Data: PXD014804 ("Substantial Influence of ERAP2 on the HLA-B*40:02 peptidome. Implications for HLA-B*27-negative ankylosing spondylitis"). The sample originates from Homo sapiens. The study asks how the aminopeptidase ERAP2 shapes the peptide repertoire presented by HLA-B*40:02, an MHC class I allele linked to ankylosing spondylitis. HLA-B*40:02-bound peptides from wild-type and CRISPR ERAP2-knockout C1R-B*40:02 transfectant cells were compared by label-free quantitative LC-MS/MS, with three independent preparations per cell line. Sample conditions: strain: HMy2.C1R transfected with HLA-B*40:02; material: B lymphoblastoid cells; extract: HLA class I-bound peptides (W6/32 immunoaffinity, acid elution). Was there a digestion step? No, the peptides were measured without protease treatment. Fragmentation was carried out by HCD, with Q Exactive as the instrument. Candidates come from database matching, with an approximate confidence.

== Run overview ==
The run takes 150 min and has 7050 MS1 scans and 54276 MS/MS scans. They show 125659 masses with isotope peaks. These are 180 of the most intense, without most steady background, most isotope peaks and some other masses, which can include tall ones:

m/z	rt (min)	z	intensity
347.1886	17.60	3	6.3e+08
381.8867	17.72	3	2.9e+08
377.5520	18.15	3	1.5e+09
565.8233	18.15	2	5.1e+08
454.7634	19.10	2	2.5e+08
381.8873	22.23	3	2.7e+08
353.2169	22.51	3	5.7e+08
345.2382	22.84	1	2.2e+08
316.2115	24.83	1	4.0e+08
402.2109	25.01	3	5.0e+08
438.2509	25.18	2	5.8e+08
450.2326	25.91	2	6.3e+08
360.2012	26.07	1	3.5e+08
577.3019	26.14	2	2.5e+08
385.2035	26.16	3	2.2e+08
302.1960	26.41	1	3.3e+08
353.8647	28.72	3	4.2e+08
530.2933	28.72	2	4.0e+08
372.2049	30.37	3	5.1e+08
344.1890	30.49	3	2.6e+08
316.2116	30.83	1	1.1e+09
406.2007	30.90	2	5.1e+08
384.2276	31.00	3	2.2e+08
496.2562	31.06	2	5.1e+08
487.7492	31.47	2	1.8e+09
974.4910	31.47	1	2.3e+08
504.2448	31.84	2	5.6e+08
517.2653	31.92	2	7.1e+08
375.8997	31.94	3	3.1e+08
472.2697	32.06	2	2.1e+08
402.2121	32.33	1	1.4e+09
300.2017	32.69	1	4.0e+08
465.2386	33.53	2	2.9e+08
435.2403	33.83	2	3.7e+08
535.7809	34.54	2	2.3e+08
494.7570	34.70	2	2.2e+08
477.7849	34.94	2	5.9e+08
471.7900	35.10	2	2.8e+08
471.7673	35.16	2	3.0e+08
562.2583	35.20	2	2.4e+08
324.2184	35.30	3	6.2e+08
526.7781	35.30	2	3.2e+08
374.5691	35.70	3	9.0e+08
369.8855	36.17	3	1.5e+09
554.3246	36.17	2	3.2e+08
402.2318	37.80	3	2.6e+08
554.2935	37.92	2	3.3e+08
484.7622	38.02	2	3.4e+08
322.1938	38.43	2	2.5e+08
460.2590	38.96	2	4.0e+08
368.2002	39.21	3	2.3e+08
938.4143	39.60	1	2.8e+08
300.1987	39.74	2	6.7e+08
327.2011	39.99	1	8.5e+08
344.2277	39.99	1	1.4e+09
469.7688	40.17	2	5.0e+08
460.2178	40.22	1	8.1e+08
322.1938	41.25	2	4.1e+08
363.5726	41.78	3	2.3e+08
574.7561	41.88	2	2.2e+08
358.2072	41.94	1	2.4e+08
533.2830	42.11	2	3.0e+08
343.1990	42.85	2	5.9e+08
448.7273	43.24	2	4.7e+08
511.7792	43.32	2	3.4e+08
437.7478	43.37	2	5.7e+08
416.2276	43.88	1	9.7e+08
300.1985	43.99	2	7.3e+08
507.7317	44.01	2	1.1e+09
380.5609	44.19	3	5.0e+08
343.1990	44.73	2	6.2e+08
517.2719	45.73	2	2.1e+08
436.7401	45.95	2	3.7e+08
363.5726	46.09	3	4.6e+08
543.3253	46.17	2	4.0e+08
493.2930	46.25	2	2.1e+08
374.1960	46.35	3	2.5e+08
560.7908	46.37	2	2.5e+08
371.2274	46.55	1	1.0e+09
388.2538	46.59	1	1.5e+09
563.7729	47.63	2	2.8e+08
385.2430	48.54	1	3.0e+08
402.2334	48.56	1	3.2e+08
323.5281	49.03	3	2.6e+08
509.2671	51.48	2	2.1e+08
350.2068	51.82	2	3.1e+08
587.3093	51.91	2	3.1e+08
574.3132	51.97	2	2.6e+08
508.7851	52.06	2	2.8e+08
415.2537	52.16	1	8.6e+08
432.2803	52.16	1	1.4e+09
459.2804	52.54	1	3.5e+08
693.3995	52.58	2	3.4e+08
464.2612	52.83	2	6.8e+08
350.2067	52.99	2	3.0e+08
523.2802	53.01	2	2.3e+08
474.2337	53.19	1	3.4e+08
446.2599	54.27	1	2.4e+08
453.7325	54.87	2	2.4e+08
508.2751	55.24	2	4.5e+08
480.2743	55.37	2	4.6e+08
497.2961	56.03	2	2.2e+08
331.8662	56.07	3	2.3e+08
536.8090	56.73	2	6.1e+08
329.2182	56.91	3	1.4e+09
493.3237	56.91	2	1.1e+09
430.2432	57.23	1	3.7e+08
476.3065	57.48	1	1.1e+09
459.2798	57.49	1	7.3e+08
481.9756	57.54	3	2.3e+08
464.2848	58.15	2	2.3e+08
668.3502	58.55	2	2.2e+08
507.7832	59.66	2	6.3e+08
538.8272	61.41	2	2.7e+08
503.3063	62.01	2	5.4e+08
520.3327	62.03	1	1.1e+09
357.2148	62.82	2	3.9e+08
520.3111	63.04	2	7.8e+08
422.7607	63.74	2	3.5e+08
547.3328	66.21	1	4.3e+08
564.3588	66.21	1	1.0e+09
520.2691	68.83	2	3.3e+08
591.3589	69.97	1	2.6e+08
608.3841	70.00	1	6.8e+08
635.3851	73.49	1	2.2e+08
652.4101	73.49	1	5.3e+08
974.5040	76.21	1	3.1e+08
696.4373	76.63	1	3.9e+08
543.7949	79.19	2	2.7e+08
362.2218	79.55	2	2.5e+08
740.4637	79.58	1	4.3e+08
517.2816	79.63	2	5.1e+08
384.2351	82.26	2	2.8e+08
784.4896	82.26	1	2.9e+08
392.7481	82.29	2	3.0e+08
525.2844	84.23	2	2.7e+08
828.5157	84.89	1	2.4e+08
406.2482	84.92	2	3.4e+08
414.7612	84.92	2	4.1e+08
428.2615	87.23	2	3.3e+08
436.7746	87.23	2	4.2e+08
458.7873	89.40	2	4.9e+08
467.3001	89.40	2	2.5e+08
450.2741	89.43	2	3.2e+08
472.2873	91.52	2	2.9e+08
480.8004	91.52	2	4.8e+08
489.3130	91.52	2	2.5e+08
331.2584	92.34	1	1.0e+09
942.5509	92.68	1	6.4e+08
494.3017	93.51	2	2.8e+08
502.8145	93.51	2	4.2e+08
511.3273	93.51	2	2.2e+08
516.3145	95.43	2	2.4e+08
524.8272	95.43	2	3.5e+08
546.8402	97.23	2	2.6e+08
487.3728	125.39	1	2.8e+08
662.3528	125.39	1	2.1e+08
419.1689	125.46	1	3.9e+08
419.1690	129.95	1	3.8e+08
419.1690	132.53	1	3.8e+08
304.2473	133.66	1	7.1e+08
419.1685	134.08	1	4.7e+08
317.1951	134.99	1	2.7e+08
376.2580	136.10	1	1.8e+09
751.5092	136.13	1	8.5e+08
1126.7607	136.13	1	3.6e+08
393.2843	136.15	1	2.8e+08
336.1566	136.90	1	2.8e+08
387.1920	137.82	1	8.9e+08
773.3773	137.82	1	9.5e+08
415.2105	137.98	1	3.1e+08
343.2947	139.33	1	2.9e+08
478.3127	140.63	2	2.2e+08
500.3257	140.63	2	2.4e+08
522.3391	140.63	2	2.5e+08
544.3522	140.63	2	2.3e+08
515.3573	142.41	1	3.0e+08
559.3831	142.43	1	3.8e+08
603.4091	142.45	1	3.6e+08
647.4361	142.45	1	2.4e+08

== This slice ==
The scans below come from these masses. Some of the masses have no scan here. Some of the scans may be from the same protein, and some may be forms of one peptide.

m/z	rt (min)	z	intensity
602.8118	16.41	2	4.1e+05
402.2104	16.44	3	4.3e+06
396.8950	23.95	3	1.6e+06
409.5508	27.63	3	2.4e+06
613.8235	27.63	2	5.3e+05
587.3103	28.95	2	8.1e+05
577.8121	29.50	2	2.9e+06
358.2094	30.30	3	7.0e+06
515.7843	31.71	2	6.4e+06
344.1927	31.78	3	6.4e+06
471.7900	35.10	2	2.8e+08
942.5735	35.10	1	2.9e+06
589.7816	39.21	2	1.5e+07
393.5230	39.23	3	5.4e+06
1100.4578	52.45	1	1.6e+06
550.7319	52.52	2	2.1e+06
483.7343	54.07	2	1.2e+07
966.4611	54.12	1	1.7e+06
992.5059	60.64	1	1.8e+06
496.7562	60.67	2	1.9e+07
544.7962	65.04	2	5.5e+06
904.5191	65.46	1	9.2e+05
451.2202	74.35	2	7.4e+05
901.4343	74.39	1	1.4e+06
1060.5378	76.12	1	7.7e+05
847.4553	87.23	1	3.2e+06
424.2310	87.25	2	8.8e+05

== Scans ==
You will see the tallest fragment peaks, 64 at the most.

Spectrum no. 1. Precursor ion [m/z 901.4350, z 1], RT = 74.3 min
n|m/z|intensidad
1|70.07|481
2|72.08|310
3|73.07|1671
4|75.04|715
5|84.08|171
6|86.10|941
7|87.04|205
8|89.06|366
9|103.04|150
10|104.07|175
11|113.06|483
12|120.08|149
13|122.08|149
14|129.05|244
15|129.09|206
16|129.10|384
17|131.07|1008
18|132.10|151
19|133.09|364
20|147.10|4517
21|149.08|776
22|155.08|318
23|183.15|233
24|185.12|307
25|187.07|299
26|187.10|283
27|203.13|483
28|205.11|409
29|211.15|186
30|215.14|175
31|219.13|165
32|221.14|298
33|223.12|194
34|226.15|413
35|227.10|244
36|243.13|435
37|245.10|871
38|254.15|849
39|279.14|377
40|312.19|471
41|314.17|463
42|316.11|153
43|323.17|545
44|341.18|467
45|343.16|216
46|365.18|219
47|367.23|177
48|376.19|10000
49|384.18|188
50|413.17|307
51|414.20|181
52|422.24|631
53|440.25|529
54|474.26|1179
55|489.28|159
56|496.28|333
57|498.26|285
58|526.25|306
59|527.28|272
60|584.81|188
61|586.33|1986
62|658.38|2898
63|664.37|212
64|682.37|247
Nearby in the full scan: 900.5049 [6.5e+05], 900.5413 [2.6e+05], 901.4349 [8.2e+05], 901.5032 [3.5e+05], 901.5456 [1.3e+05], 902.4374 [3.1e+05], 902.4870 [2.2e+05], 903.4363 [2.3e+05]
Ions assigned:
132.10 y1
279.14 y2
376.19 y3
489.28 y4
586.33 y5
187.07 b2
316.11 b3
413.17 b4
526.25 b5
215.14 y2-64
312.19 y3-64
498.26 a5
70.07 imm. P
86.10 imm. L/I
Possible sequences:
- GEEPLPM(+15.99)L | 0.99
From: DNA topoisomerase 2-alpha (TOP2A, P11388)

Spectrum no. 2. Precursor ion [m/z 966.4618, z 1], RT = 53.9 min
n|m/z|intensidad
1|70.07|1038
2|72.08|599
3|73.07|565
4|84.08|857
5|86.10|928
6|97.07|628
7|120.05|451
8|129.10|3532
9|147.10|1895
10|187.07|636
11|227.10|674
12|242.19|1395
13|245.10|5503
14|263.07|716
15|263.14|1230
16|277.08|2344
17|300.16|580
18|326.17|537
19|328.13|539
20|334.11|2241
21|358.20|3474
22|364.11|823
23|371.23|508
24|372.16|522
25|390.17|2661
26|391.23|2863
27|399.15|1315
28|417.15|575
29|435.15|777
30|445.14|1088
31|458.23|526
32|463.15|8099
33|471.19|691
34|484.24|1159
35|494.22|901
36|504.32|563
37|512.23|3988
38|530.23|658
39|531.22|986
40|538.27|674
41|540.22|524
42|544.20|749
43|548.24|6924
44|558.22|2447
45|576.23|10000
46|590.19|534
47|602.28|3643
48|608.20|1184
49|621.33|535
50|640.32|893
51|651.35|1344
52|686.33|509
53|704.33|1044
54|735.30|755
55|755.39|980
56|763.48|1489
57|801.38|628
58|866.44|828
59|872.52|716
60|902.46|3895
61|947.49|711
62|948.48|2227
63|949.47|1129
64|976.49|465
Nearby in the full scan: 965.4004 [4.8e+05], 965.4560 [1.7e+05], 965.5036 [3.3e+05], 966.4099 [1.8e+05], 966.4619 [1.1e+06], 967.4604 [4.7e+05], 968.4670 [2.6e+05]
Ions assigned:
263.14 y2
391.23 y3
504.32 y4
187.07 b2
334.11 b3
463.15 b4
576.23 b5
704.33 b6
801.38 b7
399.15 b4-64
445.14 b4-18
512.23 b5-64
558.22 b5-18
435.15 a4
548.24 a5
902.46 parent-64
371.23 internal ELK
372.16 internal M(+15.99)EL-18
390.17 internal M(+15.99)EL
70.07 imm. P
84.08 imm. K-17
86.10 imm. L/I
Possible sequences:
- GEM(+15.99)ELKPF | 0.99
From: DNA topoisomerase 2-alpha (TOP2A, P11388)

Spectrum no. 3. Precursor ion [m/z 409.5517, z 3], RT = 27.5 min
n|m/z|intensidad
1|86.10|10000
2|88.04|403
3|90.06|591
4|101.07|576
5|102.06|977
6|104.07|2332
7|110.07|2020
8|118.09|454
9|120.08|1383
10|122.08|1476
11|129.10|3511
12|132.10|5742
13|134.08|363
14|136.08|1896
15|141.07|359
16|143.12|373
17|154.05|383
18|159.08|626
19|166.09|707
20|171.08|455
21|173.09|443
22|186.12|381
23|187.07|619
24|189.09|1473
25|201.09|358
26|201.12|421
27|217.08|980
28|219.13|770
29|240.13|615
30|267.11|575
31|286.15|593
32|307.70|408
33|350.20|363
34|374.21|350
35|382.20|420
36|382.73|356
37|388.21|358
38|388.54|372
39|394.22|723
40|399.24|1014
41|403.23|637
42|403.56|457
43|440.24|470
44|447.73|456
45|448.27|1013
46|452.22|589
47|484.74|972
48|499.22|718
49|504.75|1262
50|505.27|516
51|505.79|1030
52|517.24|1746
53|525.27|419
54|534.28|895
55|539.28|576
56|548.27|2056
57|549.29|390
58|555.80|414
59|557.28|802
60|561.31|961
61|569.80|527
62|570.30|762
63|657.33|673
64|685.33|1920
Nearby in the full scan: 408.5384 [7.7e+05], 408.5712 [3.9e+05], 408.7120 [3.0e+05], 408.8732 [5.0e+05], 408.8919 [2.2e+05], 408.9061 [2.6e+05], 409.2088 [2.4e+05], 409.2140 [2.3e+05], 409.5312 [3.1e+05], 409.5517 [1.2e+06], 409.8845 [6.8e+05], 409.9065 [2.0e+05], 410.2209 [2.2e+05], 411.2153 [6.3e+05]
Ions assigned:
132.10 y1
219.13 y2
382.20 y3
448.27 y7^2
505.79 y8^2
570.30 y9^2
217.08 b2
504.75 b8^2
548.27 b9^2
201.12 y2-18
189.09 a2
86.10 imm. L/I
88.04 imm. D
102.06 imm. E
136.08 imm. Y
Possible sequences:
- SEDKRKTYSL | 0.99
From: 1-phosphatidylinositol 3-phosphate 5-kinase (PIKFYVE, Q9Y2I7)

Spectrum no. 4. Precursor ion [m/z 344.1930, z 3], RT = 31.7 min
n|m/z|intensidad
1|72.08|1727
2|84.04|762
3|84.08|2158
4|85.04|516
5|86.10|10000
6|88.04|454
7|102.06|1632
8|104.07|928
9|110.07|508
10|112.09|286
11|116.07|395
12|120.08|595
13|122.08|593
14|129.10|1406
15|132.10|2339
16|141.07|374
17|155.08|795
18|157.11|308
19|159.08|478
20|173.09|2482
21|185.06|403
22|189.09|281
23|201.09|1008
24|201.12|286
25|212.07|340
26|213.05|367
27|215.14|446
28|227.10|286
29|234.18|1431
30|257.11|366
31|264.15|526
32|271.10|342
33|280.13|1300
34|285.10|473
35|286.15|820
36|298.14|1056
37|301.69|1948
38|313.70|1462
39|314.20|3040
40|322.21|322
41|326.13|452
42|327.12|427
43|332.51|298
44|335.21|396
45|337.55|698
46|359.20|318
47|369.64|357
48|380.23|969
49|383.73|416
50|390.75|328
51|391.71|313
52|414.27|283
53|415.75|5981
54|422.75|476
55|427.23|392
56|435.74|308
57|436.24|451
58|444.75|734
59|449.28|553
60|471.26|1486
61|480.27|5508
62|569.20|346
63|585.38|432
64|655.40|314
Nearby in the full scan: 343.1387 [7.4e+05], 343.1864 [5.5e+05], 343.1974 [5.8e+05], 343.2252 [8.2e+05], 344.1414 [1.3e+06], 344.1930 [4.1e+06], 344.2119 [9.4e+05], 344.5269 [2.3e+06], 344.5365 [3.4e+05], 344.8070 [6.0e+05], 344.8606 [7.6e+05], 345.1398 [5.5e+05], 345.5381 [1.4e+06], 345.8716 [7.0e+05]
Ions assigned:
301.69 y5^2
359.20 y6^2
415.75 y7^2
480.27 y8^2
201.09 b2
471.26 b8^2
159.08 y2-18
173.09 a2
201.12 internal IS
84.04 imm. E-18
86.10 imm. L/I
88.04 imm. D
102.06 imm. E
112.09 imm. R-17
Possible sequences:
- AEIDRRISA | 0.95
From: MAP3K12-binding inhibitory protein 1 (MBIP, Q9NS73)

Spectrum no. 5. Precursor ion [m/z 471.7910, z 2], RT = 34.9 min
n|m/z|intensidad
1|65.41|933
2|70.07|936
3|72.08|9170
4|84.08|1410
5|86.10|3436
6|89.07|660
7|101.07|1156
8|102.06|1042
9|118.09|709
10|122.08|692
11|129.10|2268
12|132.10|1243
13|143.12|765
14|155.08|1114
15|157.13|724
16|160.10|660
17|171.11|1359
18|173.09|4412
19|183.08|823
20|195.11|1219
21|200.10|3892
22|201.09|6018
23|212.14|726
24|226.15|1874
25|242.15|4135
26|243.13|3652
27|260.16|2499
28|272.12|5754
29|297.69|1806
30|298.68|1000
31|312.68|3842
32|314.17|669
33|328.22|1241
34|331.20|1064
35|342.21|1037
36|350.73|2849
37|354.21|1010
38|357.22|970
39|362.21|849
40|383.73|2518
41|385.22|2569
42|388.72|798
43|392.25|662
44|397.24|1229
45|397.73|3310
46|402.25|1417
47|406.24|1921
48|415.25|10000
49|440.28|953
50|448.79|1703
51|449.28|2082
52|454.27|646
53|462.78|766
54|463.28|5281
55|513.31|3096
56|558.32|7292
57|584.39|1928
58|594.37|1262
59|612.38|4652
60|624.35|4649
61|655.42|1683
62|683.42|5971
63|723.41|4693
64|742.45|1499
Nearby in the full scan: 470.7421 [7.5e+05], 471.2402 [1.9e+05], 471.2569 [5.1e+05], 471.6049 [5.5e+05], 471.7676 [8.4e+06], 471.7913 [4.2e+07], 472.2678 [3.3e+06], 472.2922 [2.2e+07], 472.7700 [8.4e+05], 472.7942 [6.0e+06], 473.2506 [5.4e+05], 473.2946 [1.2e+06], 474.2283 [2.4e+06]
Ions assigned:
132.10 y1
260.16 y2
331.20 y3
385.22 b3
513.31 b4
612.38 b5
683.42 b6
342.21 b6^2
406.24 b7^2
242.15 y2-18
243.13 y2-17
314.17 y3-17
594.37 b5-18
297.69 b5-18^2
397.24 b7-18^2
397.73 b7-17^2
584.39 a5
655.42 a6
462.78 parent-18^2
463.28 parent-17^2
72.08 imm. V
84.08 imm. K-17
86.10 imm. L/I
101.07 imm. Q
102.06 imm. E
Possible sequences:
- REVKVAQL | 0.98
From: DNA topoisomerase 2-alpha (TOP2A, P11388) (or a close relative)

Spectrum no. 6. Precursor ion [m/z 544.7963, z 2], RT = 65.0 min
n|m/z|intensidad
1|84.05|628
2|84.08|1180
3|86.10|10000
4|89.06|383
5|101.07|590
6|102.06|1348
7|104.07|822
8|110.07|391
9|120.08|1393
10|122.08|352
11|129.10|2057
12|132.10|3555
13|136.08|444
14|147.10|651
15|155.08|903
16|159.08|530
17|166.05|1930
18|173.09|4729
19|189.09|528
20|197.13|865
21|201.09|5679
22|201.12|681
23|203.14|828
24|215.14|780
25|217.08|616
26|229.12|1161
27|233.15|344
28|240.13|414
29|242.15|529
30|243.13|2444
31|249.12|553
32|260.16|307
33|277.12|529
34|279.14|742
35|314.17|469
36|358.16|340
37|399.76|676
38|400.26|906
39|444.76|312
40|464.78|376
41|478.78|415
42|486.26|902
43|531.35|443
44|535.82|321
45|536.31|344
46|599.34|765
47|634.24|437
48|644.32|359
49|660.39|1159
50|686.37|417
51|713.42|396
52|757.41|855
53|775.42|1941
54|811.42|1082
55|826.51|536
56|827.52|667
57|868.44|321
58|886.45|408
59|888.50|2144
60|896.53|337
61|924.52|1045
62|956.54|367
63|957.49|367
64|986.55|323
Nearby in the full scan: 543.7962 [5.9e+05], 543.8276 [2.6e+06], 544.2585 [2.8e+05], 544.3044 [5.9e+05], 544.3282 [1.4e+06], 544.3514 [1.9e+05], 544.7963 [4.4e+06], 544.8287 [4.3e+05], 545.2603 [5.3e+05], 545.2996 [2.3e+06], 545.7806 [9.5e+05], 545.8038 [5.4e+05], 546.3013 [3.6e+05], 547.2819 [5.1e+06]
Ions assigned:
132.10 y1
203.14 y2
531.35 y5
660.39 y6
775.42 y7
888.50 y8
444.76 y8^2
201.09 b2
314.17 b3
886.45 b8
957.49 b9
757.41 y7-18
868.44 b8-18
173.09 a2
159.08 internal SA
201.12 internal IS
215.14 internal EL-28
229.12 internal LD
243.13 internal EL
358.16 internal ELD
486.26 internal LDEK
84.05 imm. E-18
84.08 imm. K-17
86.10 imm. L/I
102.06 imm. E
Possible sequences:
- AELDEKISAL | 0.99
From: MAP3K12-binding inhibitory protein 1 (MBIP, Q9NS73)

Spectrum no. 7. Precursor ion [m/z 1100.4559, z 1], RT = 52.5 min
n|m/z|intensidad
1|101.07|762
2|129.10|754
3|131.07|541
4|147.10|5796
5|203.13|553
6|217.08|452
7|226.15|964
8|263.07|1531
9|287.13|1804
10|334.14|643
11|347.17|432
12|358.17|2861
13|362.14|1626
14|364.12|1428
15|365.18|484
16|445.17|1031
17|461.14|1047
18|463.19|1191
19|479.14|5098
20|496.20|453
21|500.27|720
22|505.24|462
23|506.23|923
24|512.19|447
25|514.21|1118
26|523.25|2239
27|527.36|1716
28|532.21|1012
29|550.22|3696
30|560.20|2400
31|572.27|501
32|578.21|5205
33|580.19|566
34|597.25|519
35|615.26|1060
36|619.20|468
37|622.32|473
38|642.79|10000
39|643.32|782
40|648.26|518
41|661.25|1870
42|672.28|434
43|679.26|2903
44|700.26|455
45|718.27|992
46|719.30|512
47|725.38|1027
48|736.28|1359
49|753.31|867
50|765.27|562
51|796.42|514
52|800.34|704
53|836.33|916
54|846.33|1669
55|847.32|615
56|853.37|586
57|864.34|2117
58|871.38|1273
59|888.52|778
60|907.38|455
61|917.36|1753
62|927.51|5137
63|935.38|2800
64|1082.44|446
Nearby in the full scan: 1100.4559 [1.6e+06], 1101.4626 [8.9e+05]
Ions assigned:
365.18 y3
523.25 y5
622.32 y6
217.08 b2
364.12 b3
479.14 b4
578.21 b5
679.26 b6
736.28 b7
864.34 b8
935.38 b9
347.17 y3-18
505.24 y5-18
506.23 y5-17
514.21 b5-64
560.20 b5-18
615.26 b6-64
661.25 b6-18
672.28 b7-64
718.27 b7-18
800.34 b8-64
846.33 b8-18
847.32 b8-17
871.38 b9-64
917.36 b9-18
550.22 a5
907.38 a9
1082.44 parent-18
287.13 internal TGQ
358.17 internal TGQA
362.14 internal M(+15.99)DV
463.19 internal M(+15.99)DVT
101.07 imm. Q
Possible sequences:
- SEM(+15.99)DVTGQAF | 0.99
From: E3 ubiquitin-protein ligase BRE1B (RNF40, O75150) (or a close relative)

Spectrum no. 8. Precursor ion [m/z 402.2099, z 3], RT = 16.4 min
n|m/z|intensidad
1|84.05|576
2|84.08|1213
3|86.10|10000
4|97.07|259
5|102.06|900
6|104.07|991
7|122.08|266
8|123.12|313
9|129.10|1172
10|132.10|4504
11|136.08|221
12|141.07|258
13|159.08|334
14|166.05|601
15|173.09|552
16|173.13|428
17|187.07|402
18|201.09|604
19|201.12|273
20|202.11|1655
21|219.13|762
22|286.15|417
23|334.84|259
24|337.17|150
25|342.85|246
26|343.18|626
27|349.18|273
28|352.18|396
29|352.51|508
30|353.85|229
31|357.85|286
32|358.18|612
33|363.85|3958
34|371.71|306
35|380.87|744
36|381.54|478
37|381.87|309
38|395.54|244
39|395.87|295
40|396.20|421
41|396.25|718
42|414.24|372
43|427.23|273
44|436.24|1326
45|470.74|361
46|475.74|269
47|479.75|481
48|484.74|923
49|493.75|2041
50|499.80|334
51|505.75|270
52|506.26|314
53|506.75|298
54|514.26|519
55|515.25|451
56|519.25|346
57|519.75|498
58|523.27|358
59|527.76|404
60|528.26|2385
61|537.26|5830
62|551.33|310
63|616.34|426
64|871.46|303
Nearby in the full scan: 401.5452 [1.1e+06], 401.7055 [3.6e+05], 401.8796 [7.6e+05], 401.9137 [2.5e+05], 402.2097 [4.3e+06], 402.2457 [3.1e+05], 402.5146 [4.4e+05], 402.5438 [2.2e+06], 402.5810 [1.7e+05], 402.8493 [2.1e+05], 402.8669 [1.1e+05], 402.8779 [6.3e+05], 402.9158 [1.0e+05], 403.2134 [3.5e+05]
Ions assigned:
132.10 y1
219.13 y2
286.15 b2
414.24 b3
371.71 b6^2
871.46 b7
436.24 b7^2
493.75 b8^2
537.26 b9^2
201.12 y2-18
427.23 b7-18^2
484.74 b8-18^2
528.26 b9-18^2
396.20 parent-18^3
173.09 internal EA-28
201.09 internal EA
84.05 imm. E-18
84.08 imm. K-17
86.10 imm. L/I
102.06 imm. E
Possible sequences:
- REKKEAEDSL | 0.99
From: Asparagine--tRNA ligase, cytoplasmic (NARS1, O43776)

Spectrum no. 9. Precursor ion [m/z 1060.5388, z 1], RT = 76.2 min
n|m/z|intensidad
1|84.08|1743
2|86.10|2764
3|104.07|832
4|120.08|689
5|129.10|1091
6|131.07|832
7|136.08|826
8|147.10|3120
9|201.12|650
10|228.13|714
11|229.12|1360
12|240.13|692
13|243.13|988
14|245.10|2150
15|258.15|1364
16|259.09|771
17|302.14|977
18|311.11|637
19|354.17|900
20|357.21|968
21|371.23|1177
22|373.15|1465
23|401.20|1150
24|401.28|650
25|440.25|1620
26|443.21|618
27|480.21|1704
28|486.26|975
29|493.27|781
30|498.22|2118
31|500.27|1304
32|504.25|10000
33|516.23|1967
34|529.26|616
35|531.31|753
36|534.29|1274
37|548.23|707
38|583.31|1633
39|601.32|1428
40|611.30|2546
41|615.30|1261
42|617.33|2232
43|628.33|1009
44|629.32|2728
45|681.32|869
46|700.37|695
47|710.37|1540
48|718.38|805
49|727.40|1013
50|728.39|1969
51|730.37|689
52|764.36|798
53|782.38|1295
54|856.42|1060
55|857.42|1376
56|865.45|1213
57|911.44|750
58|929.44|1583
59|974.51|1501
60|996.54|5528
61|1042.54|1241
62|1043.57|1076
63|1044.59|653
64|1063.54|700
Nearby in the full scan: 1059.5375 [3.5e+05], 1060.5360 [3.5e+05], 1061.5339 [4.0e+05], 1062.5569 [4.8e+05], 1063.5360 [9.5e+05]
Ions assigned:
258.15 b2
371.23 b3
534.29 b4
681.32 b5
782.38 b6
929.44 b7
617.33 b5-64
718.38 b6-64
764.36 b6-18
865.45 b7-64
911.44 b7-18
996.54 parent-64
1042.54 parent-18
84.08 imm. K-17
86.10 imm. L/I
120.08 imm. F
136.08 imm. Y
Possible sequences:
- KEIYM(+15.99)TFL | 0.99
From: Regulator of G-protein signaling 10 (RGS10, O43665)

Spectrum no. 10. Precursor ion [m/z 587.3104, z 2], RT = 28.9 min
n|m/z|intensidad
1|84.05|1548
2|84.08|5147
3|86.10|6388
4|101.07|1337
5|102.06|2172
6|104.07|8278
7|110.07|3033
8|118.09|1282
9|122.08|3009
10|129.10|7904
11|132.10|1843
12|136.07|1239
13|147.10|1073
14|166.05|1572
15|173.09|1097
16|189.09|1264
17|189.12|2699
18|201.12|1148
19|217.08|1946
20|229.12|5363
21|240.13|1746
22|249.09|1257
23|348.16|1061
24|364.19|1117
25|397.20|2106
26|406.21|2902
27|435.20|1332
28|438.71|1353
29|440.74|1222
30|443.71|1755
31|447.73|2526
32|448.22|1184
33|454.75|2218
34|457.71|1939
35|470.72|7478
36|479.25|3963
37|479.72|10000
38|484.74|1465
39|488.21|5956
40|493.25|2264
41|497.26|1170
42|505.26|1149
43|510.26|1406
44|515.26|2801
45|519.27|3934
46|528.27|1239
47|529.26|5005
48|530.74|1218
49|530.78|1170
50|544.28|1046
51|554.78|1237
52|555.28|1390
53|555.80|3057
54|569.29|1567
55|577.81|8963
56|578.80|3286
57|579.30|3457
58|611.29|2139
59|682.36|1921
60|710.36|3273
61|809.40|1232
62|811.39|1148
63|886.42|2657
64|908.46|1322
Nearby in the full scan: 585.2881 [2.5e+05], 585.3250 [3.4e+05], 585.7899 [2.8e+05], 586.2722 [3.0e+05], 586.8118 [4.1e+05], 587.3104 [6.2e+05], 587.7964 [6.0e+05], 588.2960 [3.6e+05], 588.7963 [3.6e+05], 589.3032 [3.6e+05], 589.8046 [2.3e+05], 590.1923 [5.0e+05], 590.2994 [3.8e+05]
Ions assigned:
132.10 y1
189.12 y2
886.42 b7
443.71 b7^2
493.25 b8^2
528.27 y5-17
240.13 b2-18
435.20 b7-17^2
484.74 b8-17^2
578.80 parent-17^2
84.05 imm. E-18
84.08 imm. K-17
86.10 imm. L/I
101.07 imm. Q
102.06 imm. E
579.30 parent-17^2 isotope
Possible sequences:
- KEKQDEQVGL | 0.30
From: DNA topoisomerase 2-alpha (TOP2A, P11388), if the peptide is right

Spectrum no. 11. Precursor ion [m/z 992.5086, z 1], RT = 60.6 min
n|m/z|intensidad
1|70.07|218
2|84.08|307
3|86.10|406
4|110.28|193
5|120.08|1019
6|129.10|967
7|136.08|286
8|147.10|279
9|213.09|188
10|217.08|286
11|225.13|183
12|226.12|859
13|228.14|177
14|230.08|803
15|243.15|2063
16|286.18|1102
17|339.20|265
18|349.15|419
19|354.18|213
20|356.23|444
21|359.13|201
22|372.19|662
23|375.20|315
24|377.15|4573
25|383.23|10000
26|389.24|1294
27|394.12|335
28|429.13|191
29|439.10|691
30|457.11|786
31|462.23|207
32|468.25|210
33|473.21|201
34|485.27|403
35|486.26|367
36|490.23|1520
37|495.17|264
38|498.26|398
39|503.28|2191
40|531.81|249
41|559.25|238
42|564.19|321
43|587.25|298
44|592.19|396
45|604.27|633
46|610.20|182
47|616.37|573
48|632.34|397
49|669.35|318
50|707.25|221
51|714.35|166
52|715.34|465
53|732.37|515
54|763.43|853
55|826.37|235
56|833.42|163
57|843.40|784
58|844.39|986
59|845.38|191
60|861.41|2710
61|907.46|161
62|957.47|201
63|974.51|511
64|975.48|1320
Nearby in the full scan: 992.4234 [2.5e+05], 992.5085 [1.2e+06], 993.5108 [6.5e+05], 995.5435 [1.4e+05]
Ions assigned:
389.24 y3
503.28 y4
616.37 y5
763.43 y6
230.08 b2
377.15 b3
490.23 b4
604.27 b5
732.37 b6
861.41 b7
485.27 y4-18
473.21 b4-17
587.25 b5-17
714.35 b6-18
715.34 b6-17
843.40 b7-18
844.39 b7-17
349.15 a3
462.23 a4
833.42 a7
975.48 parent-17
228.14 internal IN
243.15 internal NK
354.18 internal NKE-18
356.23 internal INK
372.19 internal NKE
375.20 internal FIN
84.08 imm. K-17
86.10 imm. L/I
120.08 imm. F
Possible sequences:
- NDFINKEL | 0.99
From: DNA topoisomerase 2-alpha (TOP2A, P11388) (or a close relative)
Likely also present: SEYDDPPGL, charge 1, m/z 992.42; its peaks: b2 217.08, y3 286.18, y4 383.23, b4 495.17, y5 498.26, b5 610.20, b6 707.25

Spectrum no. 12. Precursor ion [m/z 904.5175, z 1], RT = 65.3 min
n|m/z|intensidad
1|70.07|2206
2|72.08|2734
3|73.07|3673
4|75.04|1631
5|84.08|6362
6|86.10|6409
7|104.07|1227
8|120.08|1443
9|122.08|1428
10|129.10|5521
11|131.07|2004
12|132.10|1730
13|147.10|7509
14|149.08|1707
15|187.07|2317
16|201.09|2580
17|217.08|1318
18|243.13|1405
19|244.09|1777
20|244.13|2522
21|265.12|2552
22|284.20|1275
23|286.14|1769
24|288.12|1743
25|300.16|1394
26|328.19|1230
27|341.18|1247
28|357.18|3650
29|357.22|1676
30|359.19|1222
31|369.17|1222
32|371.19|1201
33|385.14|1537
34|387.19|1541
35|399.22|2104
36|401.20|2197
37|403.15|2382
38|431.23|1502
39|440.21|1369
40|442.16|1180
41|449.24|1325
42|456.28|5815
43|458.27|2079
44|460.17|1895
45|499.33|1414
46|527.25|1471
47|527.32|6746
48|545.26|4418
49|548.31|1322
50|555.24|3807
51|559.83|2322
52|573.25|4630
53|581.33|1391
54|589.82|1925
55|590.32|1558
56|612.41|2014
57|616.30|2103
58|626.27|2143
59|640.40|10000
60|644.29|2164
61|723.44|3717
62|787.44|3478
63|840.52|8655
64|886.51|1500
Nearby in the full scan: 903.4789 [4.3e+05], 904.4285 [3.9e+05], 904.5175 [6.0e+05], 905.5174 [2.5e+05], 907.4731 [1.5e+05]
Ions assigned:
265.12 y2
449.24 y4
548.31 y5
244.13 b2
357.22 b3
456.28 b4
527.32 b5
640.40 b6
787.44 b7
431.23 y4-18
723.44 b7-64
499.33 a5
612.41 a6
840.52 parent-64
886.51 parent-18
284.20 internal IVA
328.19 internal DIV
399.22 internal DIVA
72.08 imm. V
84.08 imm. K-17
86.10 imm. L/I
Possible sequences:
- KDIVALM(+15.99)V | 0.99
From: DNA topoisomerase 2-alpha (TOP2A, P11388)

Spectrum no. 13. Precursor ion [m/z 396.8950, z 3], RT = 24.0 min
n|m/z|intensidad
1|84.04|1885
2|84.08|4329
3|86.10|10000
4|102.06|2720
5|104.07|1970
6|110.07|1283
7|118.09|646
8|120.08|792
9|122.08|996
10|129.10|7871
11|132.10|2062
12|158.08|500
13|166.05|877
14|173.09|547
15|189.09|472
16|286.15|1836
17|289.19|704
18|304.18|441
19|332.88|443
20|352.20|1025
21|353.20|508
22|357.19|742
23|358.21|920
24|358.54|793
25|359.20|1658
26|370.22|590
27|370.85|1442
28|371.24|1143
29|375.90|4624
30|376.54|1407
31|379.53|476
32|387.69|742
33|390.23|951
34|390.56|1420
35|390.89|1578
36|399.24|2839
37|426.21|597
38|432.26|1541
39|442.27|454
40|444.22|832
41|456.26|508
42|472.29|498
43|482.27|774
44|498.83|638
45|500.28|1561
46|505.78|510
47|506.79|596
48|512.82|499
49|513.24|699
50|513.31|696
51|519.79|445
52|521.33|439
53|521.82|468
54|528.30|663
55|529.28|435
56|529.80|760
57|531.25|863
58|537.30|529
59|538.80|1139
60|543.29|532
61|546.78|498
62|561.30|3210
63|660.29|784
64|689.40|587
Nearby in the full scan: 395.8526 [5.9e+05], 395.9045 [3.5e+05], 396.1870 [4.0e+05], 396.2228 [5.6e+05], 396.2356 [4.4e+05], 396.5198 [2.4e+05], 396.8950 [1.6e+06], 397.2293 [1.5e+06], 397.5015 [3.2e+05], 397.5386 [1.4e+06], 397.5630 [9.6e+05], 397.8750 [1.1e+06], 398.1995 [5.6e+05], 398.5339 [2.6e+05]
Ions assigned:
132.10 y1
432.26 y4
561.30 y5
689.40 y6
286.15 b2
399.24 b3
500.28 b4
358.21 y3-17
543.29 y5-18
482.27 b4-18
371.24 a3
472.29 a4
390.89 parent-18^3
84.04 imm. E-18
84.08 imm. K-17
86.10 imm. L/I
102.06 imm. E
Possible sequences:
- RELTKEGRSL | 0.99
From: F-box only protein 30 (FBXO30, Q8TB52)

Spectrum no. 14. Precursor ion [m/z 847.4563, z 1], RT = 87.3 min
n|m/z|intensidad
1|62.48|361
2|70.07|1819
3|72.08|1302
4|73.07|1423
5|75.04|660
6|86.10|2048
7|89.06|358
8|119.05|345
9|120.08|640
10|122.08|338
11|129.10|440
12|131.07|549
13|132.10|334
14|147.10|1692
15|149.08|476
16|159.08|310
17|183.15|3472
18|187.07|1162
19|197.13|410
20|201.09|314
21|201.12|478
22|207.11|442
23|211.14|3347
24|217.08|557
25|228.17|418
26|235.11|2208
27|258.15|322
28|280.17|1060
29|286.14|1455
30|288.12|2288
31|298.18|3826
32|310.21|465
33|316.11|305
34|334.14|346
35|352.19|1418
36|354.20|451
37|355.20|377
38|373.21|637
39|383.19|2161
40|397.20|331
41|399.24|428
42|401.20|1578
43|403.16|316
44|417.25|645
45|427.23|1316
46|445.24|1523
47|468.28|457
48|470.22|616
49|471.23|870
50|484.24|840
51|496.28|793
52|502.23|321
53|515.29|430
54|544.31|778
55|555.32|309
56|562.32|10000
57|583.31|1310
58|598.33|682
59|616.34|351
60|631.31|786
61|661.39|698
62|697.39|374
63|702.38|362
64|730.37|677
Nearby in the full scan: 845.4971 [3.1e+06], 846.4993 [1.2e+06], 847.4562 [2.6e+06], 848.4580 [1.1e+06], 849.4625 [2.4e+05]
Ions assigned:
352.19 y3
562.32 y5
661.39 y6
187.07 b2
286.14 b3
383.19 b4
496.28 b5
583.31 b6
730.37 b7
544.31 y5-18
159.08 a2
258.15 a3
355.20 a4
468.28 a5
555.32 a6
702.38 a7
280.17 internal PIS-18
298.18 internal PIS
310.21 internal VPI
445.24 internal PISF
70.07 imm. P
72.08 imm. V
86.10 imm. L/I
120.08 imm. F
Possible sequences:
- GEVPISFV | 0.99
From: Dolichol-phosphate mannosyltransferase subunit 1 (DPM1, O60762)

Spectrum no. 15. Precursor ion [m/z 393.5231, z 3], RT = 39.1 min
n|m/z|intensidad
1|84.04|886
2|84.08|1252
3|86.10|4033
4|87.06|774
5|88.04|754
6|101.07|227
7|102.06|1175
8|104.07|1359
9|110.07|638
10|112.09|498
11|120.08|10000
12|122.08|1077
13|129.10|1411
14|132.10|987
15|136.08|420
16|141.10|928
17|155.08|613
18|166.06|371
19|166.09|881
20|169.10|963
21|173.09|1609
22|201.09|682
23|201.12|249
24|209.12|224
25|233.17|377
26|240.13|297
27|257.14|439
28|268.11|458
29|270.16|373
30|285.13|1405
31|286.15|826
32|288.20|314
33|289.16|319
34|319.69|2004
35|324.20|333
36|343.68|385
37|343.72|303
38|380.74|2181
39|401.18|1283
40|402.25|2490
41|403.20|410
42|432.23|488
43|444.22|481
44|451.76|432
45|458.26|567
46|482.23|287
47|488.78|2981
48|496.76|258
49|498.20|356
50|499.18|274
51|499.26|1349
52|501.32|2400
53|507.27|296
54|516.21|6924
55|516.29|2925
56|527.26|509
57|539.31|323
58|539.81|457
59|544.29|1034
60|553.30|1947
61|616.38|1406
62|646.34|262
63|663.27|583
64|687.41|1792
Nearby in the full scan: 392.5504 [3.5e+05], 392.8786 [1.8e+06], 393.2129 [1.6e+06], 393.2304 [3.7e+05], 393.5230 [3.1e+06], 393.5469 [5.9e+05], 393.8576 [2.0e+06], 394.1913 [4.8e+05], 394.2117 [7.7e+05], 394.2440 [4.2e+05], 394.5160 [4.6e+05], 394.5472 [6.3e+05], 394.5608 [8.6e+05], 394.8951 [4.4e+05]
Ions assigned:
132.10 y1
288.20 y2
402.25 y3
516.29 y4
286.15 b2
401.18 b3
516.21 b4
663.27 b5
499.26 y4-17
498.20 b4-18
499.18 b4-17
84.04 imm. E-18
86.10 imm. L/I
87.06 imm. N
88.04 imm. D
102.06 imm. E
112.09 imm. R-17
120.08 imm. F
Possible sequences:
- REDDFNNRL | 0.99
From: Mitochondrial disaggregase (CLPB, Q9H078)

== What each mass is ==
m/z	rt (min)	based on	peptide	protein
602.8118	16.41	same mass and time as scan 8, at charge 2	REKKEAEDSL	NARS1
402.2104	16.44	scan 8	REKKEAEDSL	NARS1
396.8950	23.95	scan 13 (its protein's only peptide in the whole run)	RELTKEGRSL	FBXO30 (rests on one peptide)
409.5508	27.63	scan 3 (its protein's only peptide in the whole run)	SEDKRKTYSL	PIKFYVE (rests on one peptide)
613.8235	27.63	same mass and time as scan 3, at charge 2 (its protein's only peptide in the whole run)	SEDKRKTYSL	PIKFYVE (rests on one peptide)
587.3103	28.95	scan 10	KEKQDEQVGL (only a guess)	TOP2A, if the peptide is right
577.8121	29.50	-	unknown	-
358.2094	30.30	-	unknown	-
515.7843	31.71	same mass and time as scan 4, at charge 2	AEIDRRISA	MBIP
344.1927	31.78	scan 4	AEIDRRISA	MBIP
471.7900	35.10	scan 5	REVKVAQL	TOP2A (or a close relative)
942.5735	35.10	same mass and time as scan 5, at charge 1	REVKVAQL	TOP2A (or a close relative)
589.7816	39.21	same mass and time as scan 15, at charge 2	REDDFNNRL	CLPB
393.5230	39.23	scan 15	REDDFNNRL	CLPB
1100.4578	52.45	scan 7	SEM(+15.99)DVTGQAF	RNF40 (or a close relative)
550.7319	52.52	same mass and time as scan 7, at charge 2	SEM(+15.99)DVTGQAF	RNF40 (or a close relative)
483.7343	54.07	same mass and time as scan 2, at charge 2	GEM(+15.99)ELKPF	TOP2A
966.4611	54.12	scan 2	GEM(+15.99)ELKPF	TOP2A
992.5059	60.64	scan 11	NDFINKEL	TOP2A (or a close relative)
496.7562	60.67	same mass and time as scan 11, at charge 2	NDFINKEL	TOP2A (or a close relative)
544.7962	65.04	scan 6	AELDEKISAL	MBIP
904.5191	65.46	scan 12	KDIVALM(+15.99)V	TOP2A
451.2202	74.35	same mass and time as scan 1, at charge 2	GEEPLPM(+15.99)L	TOP2A
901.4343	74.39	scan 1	GEEPLPM(+15.99)L	TOP2A
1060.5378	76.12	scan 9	KEIYM(+15.99)TFL	RGS10
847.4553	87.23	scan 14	GEVPISFV	DPM1
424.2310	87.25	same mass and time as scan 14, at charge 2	GEVPISFV	DPM1

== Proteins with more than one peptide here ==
- Scans 1, 2, 5, 11 and 12: 5 peptides of DNA topoisomerase 2-alpha (TOP2A, P11388). These scans cover residues 202-209, 233-240, 696-703, 740-747 and 882-889 of its 1531 residues. 2 of the peptides could also come from a close relative. Scan 10 may belong here too.
- Scans 4 and 6: 2 peptides of MAP3K12-binding inhibitory protein 1 (MBIP, Q9NS73). These scans cover residues 157-165 and 315-324 of its 344 residues.